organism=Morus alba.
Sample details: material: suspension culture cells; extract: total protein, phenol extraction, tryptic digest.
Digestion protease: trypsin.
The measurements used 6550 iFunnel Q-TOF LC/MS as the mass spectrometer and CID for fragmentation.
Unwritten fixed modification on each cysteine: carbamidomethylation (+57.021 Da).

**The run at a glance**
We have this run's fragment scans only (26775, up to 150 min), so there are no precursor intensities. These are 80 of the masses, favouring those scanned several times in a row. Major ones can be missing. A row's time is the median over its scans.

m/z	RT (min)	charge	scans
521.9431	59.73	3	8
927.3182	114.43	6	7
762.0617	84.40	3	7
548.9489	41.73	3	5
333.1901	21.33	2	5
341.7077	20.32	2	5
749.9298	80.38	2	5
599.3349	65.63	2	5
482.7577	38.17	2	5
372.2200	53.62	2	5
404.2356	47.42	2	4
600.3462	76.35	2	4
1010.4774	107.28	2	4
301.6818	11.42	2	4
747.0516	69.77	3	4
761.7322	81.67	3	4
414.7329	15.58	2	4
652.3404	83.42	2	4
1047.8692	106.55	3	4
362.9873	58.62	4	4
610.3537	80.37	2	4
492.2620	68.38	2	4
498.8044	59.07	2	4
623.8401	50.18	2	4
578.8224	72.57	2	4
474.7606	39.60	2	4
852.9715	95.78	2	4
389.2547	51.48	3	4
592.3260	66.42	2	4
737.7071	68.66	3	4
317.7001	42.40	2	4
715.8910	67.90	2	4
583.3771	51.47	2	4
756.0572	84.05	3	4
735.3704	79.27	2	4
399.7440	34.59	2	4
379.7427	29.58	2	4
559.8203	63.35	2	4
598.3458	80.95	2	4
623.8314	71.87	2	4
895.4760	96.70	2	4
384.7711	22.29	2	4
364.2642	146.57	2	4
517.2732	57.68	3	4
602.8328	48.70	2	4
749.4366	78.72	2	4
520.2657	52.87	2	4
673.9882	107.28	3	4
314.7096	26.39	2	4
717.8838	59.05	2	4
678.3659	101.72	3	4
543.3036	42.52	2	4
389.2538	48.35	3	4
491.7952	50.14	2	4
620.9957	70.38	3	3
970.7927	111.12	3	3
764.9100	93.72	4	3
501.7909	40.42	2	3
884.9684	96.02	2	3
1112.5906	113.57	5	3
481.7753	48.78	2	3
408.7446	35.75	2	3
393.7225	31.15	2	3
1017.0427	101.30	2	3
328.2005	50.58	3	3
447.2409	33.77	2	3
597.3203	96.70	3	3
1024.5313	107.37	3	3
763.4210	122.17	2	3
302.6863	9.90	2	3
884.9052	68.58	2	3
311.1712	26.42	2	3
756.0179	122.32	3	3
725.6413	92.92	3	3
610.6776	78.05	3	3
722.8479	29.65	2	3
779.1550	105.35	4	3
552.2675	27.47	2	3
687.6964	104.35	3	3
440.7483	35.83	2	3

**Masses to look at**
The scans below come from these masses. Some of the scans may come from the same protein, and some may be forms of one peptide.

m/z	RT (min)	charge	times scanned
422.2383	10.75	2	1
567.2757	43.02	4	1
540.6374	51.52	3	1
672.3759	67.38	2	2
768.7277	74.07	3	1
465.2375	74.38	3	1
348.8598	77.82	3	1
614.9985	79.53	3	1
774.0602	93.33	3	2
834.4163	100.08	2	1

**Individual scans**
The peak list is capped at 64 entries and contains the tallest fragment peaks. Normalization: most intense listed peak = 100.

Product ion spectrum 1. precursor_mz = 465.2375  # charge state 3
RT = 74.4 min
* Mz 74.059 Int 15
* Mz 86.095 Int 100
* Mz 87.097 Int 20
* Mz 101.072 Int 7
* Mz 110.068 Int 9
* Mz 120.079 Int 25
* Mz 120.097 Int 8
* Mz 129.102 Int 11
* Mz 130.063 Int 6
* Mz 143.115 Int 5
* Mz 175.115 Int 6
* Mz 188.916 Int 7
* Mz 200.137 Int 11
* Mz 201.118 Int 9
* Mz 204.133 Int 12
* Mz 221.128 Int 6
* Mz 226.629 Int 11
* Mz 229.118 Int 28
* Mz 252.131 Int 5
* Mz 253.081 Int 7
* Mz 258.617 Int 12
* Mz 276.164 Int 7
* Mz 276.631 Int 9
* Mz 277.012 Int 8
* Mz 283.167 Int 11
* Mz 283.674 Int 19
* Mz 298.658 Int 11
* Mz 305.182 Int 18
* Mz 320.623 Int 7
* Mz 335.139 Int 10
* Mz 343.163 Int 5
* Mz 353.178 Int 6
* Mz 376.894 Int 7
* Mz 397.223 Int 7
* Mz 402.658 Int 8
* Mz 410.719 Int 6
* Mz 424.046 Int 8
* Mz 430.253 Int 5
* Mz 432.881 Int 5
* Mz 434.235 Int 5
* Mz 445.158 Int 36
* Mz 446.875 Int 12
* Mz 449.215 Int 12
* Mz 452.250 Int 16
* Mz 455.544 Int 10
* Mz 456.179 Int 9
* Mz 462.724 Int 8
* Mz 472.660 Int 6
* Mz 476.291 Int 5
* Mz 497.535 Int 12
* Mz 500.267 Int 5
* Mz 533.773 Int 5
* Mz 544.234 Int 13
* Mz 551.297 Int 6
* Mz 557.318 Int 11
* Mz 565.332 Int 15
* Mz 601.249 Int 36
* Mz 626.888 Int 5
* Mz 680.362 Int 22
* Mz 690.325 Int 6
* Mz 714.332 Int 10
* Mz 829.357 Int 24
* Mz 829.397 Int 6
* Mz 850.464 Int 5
Fragment matches: 74.059 [y1^2+ +K] | 204.133 [y2 +G] | 305.182 [y3 +T] | 452.250 [y4 +F] | 226.629 [y4^2+] | 565.332 [y5 +I] | 283.167 [y5^2+] | 680.362 [y6 +D] | 397.223 [y7^2+ +I] | 850.464 [y8 +G] | 445.158 [b3 +CHF] | 544.234 [b4 +V] | 601.249 [b5 +G] | 714.332 [b6 +I] | 829.357 [b7 +D] | 129.102 [y1-H2O] | 434.235 [y4-H2O] | 462.724 [b8-H2O^2+] | 229.118 [internal-ID] | 86.095 [immonium L/I] | 110.068 [immonium H] | 120.079 [immonium F] | 87.097 [immonium L/I iso1]
Assignment: CHFVGIDIFTGK
Reliability: almost certain, 99%
Runners-up: none in contention

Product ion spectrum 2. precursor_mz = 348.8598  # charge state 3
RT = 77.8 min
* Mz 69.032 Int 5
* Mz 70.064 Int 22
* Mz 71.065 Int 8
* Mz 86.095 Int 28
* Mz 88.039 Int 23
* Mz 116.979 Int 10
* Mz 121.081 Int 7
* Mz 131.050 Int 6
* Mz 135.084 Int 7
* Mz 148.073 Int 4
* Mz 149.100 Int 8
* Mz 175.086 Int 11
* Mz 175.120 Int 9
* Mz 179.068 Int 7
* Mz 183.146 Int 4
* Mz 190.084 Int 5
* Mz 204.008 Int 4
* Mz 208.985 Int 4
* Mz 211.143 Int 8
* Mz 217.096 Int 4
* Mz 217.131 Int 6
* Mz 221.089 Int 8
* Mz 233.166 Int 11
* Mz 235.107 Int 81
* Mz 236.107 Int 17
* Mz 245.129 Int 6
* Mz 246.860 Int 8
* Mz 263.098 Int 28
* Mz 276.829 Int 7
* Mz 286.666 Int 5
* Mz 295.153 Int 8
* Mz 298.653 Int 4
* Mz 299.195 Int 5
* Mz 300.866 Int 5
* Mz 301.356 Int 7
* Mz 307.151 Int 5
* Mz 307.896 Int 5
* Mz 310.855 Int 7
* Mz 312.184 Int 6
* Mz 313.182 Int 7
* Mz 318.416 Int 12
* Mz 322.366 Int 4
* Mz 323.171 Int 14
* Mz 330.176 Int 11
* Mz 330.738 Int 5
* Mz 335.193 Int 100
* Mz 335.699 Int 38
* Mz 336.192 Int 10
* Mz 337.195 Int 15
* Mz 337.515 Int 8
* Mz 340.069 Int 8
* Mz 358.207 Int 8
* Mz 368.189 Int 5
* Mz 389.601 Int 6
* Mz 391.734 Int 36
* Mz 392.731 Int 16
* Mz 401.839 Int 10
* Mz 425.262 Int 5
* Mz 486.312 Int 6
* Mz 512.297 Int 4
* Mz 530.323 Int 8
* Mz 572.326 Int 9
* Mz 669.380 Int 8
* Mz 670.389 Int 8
Fragment matches: 175.120 [y1 +R] | 312.184 [y2 +H] | 425.262 [y3 +L] | 572.326 [y4 +F] | 286.666 [y4^2+] | 669.380 [y5 +P] | 335.193 [y5^2+] | 391.734 [y6^2+ +L] | 263.098 [b2 +DF] | 295.153 [y2-NH3] | 88.039 [a1] | 235.107 [a2] | 183.146 [internal-LP-CO] | 211.143 [internal-LP] | 217.131 [internal-PF-CO] | 245.129 [internal-PF] | 358.207 [internal-FLP] | 70.064 [immonium P] | 86.095 [immonium L/I]
Assignment: DFLPFLHR
Reliability: almost certain, 99%
Runners-up: none in contention

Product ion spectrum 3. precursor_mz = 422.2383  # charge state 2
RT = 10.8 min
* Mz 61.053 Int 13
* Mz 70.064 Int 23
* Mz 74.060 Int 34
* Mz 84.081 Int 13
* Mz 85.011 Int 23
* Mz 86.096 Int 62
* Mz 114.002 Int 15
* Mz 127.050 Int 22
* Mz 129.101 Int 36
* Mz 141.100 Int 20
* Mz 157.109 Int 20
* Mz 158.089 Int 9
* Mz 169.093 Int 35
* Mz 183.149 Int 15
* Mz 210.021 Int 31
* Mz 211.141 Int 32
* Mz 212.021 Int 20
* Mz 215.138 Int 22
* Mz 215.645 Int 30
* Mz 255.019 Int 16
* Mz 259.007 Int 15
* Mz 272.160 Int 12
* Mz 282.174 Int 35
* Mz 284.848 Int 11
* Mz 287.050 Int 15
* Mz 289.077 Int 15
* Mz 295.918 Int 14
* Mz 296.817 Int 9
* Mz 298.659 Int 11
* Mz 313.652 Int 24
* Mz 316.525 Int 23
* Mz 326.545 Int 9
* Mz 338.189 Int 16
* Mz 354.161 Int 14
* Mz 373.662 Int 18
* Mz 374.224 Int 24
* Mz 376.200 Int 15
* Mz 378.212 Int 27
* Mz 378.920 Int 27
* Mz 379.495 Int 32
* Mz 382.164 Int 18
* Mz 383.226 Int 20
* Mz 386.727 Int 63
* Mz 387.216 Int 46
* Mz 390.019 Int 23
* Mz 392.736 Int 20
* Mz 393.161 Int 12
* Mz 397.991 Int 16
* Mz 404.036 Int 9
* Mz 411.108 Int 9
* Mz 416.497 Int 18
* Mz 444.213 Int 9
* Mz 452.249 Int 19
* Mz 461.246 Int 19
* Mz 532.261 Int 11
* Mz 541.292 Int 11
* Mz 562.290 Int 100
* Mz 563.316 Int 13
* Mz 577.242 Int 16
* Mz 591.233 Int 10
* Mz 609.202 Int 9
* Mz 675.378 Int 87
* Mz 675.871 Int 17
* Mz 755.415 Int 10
Fragment matches: 461.246 [y4] | 562.290 [y5 +T] | 675.378 [y6 +L] | 338.189 [y6^2+] | 169.093 [b2 +AP] | 282.174 [b3 +L] | 383.226 [b4 +T] | 541.292 [b6 +SA] | 158.089 [y1-NH3] | 444.213 [y4-NH3] | 755.415 [y7-NH3] | 378.212 [y7-NH3^2+] | 452.249 [b5-H2O] | 141.100 [a2] | 70.064 [immonium P] | 74.060 [immonium T] | 86.096 [immonium L/I]
Assignment: APLTSAQR
Reliability: highly likely, 95%
Runners-up: none in contention

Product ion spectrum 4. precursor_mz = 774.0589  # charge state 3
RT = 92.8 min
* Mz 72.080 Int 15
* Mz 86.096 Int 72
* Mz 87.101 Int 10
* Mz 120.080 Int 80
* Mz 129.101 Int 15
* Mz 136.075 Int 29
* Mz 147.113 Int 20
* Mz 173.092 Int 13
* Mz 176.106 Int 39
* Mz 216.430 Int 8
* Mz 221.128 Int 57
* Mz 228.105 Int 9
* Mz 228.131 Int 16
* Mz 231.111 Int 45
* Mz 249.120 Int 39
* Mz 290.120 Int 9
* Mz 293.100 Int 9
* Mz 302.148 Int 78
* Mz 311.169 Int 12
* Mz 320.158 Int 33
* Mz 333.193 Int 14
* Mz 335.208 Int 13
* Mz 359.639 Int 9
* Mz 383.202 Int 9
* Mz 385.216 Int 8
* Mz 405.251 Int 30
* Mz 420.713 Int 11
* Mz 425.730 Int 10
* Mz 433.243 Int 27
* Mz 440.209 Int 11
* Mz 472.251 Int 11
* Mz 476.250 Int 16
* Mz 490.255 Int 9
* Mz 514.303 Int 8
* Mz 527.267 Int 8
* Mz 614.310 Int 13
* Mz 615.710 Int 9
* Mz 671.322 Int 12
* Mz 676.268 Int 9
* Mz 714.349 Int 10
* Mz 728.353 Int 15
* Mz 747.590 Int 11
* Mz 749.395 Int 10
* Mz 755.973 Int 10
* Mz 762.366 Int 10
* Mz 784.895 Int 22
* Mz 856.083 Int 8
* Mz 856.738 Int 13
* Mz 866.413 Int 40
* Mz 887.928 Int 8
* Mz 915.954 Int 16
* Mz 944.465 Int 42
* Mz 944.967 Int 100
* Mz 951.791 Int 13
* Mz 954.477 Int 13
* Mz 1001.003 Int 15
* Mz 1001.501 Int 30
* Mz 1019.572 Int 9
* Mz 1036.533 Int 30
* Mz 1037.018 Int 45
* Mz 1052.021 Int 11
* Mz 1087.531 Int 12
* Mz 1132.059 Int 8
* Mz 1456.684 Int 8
Fragment matches: 147.113 [y1 +K] | 333.193 [y2 +W] | 420.713 [y6^2+] | 954.477 [y7 +N] | 728.353 [y12^2+] | 784.895 [y13^2+ +L] | 866.413 [y14^2+ +Y] | 915.954 [y15^2+ +V] | 944.465 [y16^2+ +G] | 1001.003 [y17^2+ +I] | 1036.533 [y18^2+ +A] | 249.120 [b2 +FT] | 320.158 [b3 +A] | 433.243 [b4 +I] | 1087.531 [b19^2+] | 129.101 [y1-H2O] | 231.111 [b2-H2O] | 302.148 [b3-H2O] | 472.251 [b5-H2O] | 221.128 [a2] | 405.251 [a4] | 173.092 [internal-TA] | 72.080 [immonium V] | 86.096 [immonium L/I] | 120.080 [immonium F] | 136.075 [immonium Y] | 1001.501 [y17^2+ iso1]
Assignment: FTAIGVYLDSEAVNHLEQWK
Reliability: almost certain, 99%
Runners-up: none in contention

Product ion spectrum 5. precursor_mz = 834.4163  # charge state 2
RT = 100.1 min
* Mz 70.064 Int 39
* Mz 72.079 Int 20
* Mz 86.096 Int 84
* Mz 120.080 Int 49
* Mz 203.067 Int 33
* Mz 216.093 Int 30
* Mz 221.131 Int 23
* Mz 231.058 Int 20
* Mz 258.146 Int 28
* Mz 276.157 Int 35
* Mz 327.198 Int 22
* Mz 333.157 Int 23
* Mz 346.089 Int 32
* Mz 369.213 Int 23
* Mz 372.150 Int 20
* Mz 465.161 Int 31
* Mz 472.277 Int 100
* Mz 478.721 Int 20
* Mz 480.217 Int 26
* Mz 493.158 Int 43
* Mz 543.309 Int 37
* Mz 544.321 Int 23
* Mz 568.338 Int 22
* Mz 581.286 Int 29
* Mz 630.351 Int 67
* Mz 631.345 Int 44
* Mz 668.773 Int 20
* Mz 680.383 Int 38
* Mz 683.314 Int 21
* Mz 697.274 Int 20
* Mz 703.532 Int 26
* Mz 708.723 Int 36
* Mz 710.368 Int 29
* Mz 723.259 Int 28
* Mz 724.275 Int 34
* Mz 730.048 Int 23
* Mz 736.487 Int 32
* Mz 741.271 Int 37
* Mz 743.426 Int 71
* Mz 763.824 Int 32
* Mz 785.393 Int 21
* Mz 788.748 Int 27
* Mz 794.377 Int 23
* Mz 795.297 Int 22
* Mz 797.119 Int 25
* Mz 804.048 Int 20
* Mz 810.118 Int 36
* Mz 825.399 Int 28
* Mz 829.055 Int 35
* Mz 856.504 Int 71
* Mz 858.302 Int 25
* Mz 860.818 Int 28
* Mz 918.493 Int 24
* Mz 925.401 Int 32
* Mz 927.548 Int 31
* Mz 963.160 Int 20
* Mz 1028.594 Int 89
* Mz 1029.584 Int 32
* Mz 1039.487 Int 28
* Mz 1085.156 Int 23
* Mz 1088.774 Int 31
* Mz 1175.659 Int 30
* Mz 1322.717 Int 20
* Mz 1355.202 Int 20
Fragment matches: 276.157 [y2 +EK] | 472.277 [y4 +PV] | 543.309 [y5 +A] | 630.351 [y6 +S] | 743.426 [y7 +I] | 856.504 [y8 +L] | 927.548 [y9 +A] | 1028.594 [y10 +T] | 1175.659 [y11 +F] | 1322.717 [y12 +F] | 231.058 [b2 +DD] | 346.089 [b3 +D] | 493.158 [b4 +F] | 741.271 [b6 +FT] | 925.401 [b8 +AL] | 258.146 [y2-H2O] | 710.368 [y13-H2O^2+] | 723.259 [b6-H2O] | 203.067 [a2] | 465.161 [a4] | 825.399 [p-H2O^2+] | 369.213 [internal-ISAP] | 70.064 [immonium P] | 72.079 [immonium V] | 86.096 [immonium L/I] | 120.080 [immonium F]
Assignment: DDDFFTALISAPVEK
Reliability: almost certain, 99%
Runners-up: none in contention

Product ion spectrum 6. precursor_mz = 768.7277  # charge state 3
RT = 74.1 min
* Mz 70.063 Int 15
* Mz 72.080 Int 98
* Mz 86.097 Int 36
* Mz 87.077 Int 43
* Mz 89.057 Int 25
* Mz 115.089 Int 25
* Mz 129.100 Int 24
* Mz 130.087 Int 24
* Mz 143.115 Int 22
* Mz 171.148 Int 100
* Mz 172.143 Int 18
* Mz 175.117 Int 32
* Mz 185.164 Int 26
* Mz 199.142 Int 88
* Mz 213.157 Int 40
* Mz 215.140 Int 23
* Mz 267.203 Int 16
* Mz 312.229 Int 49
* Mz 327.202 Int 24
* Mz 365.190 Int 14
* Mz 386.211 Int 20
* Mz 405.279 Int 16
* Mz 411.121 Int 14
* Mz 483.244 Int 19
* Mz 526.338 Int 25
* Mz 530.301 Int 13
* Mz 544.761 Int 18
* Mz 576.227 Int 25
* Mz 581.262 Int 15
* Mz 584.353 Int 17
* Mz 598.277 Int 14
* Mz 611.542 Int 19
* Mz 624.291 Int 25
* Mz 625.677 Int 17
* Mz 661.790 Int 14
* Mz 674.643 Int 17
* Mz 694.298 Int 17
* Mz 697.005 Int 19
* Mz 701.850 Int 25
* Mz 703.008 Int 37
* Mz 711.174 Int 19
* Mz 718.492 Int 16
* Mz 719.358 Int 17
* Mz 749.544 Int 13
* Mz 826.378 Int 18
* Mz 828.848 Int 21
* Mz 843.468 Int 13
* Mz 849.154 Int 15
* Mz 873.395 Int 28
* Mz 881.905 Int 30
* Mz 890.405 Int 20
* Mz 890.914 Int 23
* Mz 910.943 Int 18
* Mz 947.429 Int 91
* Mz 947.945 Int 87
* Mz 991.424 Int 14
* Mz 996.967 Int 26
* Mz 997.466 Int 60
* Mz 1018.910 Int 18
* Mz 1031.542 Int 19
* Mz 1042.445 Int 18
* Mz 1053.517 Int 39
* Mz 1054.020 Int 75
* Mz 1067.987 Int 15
Fragment matches: 175.117 [y1 +R] | 826.378 [y14^2+] | 890.405 [y15^2+ +Q] | 947.429 [y16^2+ +N] | 996.967 [y17^2+ +V] | 1053.517 [y18^2+ +L] | 199.142 [b2 +VV] | 312.229 [b3 +L] | 881.905 [y15-NH3^2+] | 171.148 [a2] | 327.202 [internal-LVN] | 365.190 [internal-HNL] | 72.080 [immonium V] | 86.097 [immonium L/I] | 890.914 [y15^2+ iso1] | 997.466 [y17^2+ iso1] | 1054.020 [y18^2+ iso1]
Assignment: VVLVNQDSFYHNLTGEELAR
Reliability: highly likely, 90%
Runners-up: none in contention

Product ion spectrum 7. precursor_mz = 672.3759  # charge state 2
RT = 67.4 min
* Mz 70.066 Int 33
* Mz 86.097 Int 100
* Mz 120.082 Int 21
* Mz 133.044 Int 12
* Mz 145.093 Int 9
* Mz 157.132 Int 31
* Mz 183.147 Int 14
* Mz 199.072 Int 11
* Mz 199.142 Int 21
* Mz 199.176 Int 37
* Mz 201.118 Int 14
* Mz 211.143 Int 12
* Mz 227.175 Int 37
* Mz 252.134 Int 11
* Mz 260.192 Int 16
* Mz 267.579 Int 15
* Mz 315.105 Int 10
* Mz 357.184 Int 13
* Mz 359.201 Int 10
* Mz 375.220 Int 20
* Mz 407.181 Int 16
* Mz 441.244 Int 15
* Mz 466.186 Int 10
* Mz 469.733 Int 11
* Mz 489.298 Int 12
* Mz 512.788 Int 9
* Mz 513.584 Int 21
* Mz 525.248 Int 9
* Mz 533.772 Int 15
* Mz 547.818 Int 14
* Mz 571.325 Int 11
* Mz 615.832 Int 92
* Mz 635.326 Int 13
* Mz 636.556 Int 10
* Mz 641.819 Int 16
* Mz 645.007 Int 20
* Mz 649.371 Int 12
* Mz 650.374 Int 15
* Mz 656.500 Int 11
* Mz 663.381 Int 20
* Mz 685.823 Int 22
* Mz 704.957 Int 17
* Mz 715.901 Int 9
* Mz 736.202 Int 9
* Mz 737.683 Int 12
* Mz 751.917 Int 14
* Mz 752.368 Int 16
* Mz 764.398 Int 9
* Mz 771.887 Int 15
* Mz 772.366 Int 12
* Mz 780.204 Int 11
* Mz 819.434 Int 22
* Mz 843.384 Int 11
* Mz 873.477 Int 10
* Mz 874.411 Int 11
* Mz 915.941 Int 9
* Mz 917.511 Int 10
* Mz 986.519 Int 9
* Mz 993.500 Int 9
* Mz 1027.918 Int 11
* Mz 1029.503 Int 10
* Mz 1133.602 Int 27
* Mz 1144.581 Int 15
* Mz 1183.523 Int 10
Fragment matches: 260.192 [y2 +IK] | 489.298 [y4 +TQ] | 1133.602 [y10] | 615.832 [y11^2+ +P] | 211.143 [b2 +LP] | 183.147 [a2] | 663.381 [p-H2O^2+] | 70.066 [immonium P] | 86.097 [immonium L/I]
Assignment: LPTDDSLLTQIK
Reliability: highly likely, 90%
Runners-up: none in contention

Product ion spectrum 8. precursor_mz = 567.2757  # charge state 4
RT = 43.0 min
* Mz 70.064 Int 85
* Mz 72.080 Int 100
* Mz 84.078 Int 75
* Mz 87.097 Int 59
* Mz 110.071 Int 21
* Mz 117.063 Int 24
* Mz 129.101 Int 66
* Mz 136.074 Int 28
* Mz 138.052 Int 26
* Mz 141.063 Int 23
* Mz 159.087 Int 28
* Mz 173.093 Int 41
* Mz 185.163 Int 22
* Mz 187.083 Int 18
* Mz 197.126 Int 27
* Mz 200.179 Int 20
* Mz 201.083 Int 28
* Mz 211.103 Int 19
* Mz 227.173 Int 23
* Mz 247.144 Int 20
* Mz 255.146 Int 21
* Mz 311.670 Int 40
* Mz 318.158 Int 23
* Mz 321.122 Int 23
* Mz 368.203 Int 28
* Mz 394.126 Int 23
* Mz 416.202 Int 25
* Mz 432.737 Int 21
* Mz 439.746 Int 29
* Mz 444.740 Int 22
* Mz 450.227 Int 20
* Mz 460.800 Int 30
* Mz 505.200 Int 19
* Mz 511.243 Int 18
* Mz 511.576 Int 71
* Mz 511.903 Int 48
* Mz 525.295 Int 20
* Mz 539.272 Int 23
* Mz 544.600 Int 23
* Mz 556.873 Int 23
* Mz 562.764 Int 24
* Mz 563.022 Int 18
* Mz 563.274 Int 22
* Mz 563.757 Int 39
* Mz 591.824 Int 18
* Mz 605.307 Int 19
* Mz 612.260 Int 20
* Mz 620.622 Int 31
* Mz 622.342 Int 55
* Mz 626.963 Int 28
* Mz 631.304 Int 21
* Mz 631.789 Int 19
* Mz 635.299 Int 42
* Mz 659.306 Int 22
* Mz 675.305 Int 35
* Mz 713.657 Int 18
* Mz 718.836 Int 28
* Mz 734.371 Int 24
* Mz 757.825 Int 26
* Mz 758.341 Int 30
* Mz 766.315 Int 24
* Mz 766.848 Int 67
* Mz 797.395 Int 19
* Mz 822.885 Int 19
Fragment matches: -
Assignment: no peptide assigned

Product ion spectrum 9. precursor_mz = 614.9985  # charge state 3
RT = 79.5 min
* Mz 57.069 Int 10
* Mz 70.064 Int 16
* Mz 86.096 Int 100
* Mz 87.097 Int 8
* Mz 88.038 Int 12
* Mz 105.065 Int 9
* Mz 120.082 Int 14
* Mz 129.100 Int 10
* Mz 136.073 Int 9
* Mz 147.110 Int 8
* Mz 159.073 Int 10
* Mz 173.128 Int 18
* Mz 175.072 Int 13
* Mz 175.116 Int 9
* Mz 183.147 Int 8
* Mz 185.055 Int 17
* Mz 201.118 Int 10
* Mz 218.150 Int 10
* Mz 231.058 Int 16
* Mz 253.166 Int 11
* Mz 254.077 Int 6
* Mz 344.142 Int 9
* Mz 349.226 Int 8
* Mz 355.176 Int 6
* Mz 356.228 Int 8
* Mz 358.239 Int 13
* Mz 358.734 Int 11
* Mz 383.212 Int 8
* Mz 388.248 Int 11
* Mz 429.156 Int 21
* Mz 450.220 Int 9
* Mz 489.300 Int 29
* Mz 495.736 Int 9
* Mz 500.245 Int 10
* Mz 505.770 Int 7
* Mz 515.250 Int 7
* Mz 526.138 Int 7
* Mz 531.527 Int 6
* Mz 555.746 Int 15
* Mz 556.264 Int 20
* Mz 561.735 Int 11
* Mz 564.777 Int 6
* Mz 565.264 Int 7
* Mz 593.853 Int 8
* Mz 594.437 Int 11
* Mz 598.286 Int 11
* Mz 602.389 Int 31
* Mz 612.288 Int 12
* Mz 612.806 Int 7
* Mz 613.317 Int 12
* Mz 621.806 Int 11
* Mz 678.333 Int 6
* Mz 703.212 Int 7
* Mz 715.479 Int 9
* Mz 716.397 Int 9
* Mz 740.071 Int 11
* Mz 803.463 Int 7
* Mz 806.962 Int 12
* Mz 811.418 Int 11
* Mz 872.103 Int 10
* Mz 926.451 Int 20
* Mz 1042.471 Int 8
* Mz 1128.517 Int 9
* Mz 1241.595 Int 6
Fragment matches: 147.110 [y1 +K] | 388.248 [y3 +QI] | 489.300 [y4 +T] | 602.389 [y5 +L] | 715.479 [y6 +L] | 358.239 [y6^2+] | 806.962 [y14^2+] | 231.058 [b2 +DD] | 344.142 [b3 +L] | 500.245 [b4 +R] | 613.317 [b5 +L] | 811.418 [b7 +PT] | 926.451 [b8 +D] | 1128.517 [b10 +DS] | 1241.595 [b11 +L] | 129.100 [y1-H2O] | 349.226 [y6-H2O^2+] | 555.746 [b10-H2O^2+] | 612.288 [b11-H2O^2+] | 88.038 [a1] | 429.156 [internal-PTDD] | 70.064 [immonium P] | 86.096 [immonium L/I]
Assignment: DDLRLPTDDSLLTQIK
Reliability: almost certain, 99%
Runners-up: none in contention

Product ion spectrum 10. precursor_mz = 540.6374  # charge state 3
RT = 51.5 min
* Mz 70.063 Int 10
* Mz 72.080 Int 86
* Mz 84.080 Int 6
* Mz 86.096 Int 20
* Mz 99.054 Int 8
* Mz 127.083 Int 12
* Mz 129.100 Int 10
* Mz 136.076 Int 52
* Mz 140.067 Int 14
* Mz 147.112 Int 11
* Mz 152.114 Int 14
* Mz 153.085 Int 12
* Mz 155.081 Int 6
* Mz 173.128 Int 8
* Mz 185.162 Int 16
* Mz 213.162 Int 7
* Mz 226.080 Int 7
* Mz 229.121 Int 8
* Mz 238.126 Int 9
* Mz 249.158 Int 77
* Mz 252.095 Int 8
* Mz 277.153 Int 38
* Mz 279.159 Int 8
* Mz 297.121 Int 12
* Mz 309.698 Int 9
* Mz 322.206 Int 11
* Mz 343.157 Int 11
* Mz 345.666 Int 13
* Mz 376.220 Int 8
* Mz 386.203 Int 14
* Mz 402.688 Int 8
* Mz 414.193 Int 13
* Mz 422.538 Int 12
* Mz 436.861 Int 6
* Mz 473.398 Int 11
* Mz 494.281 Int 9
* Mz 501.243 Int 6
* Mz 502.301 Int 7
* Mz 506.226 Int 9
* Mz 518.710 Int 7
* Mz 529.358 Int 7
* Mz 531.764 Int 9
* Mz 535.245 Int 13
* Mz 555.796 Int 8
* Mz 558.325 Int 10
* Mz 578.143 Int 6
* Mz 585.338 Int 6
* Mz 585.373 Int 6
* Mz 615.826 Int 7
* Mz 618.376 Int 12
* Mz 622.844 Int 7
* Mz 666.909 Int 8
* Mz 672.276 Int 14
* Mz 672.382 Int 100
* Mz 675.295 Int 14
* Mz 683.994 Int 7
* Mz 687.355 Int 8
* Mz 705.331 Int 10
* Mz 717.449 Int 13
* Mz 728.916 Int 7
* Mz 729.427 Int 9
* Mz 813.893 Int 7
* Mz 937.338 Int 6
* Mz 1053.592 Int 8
Fragment matches: 147.112 [y1 +K] | 618.376 [y5] | 309.698 [y5^2+] | 717.449 [y6 +V] | 558.325 [y10^2+] | 622.844 [y11^2+ +E] | 672.382 [y12^2+ +V] | 728.916 [y13^2+ +I] | 277.153 [b2 +YI] | 376.220 [b3 +V] | 129.100 [y1-H2O] | 249.158 [a2] | 343.157 [internal-VEN] | 414.193 [internal-VENA] | 72.080 [immonium V] | 84.080 [immonium K-NH3] | 86.096 [immonium L/I] | 136.076 [immonium Y]
Assignment: YIVENANVVETIKK
Reliability: almost certain, 99%
Runners-up: none in contention

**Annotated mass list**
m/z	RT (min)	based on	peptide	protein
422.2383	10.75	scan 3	APLTSAQR	Ribonuclease (W9RKR0)
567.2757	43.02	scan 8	not assigned	-
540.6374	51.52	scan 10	YIVENANVVETIKK	CHI3
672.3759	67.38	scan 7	LPTDDSLLTQIK	Eukaryotic translation initiation factor 5A (W9S2P4)
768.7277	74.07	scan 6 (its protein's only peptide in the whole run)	VVLVNQDSFYHNLTGEELAR	uridine/cytidine kinase (W9RM57) (rests on one peptide)
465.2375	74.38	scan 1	CHFVGIDIFTGK	Eukaryotic translation initiation factor 5A (W9S2P4)
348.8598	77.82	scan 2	DFLPFLHR	Ribonuclease (W9RKR0)
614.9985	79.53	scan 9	DDLRLPTDDSLLTQIK	Eukaryotic translation initiation factor 5A (W9S2P4)
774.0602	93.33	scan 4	FTAIGVYLDSEAVNHLEQWK	CHI3
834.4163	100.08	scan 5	DDDFFTALISAPVEK	CHI3

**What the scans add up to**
- Scans 1, 7 and 9: 3 peptides of Eukaryotic translation initiation factor 5A (L484_015229, W9S2P4, Morus notabilis). These scans cover residues 59-70 and 114-129 of its 160 residues.
- Scans 2 and 3: 2 peptides of Ribonuclease (L484_011603, W9RKR0, Morus notabilis). These scans cover residues 255-262 and 574-581 of its 986 residues.
- Scans 4, 5 and 10: 3 peptides of Chalcone-flavonone isomerase family protein (CHI3, A0A0M4KLL4, Morus alba). These scans cover residues 42-61, 71-85 and 169-182 of its 208 residues.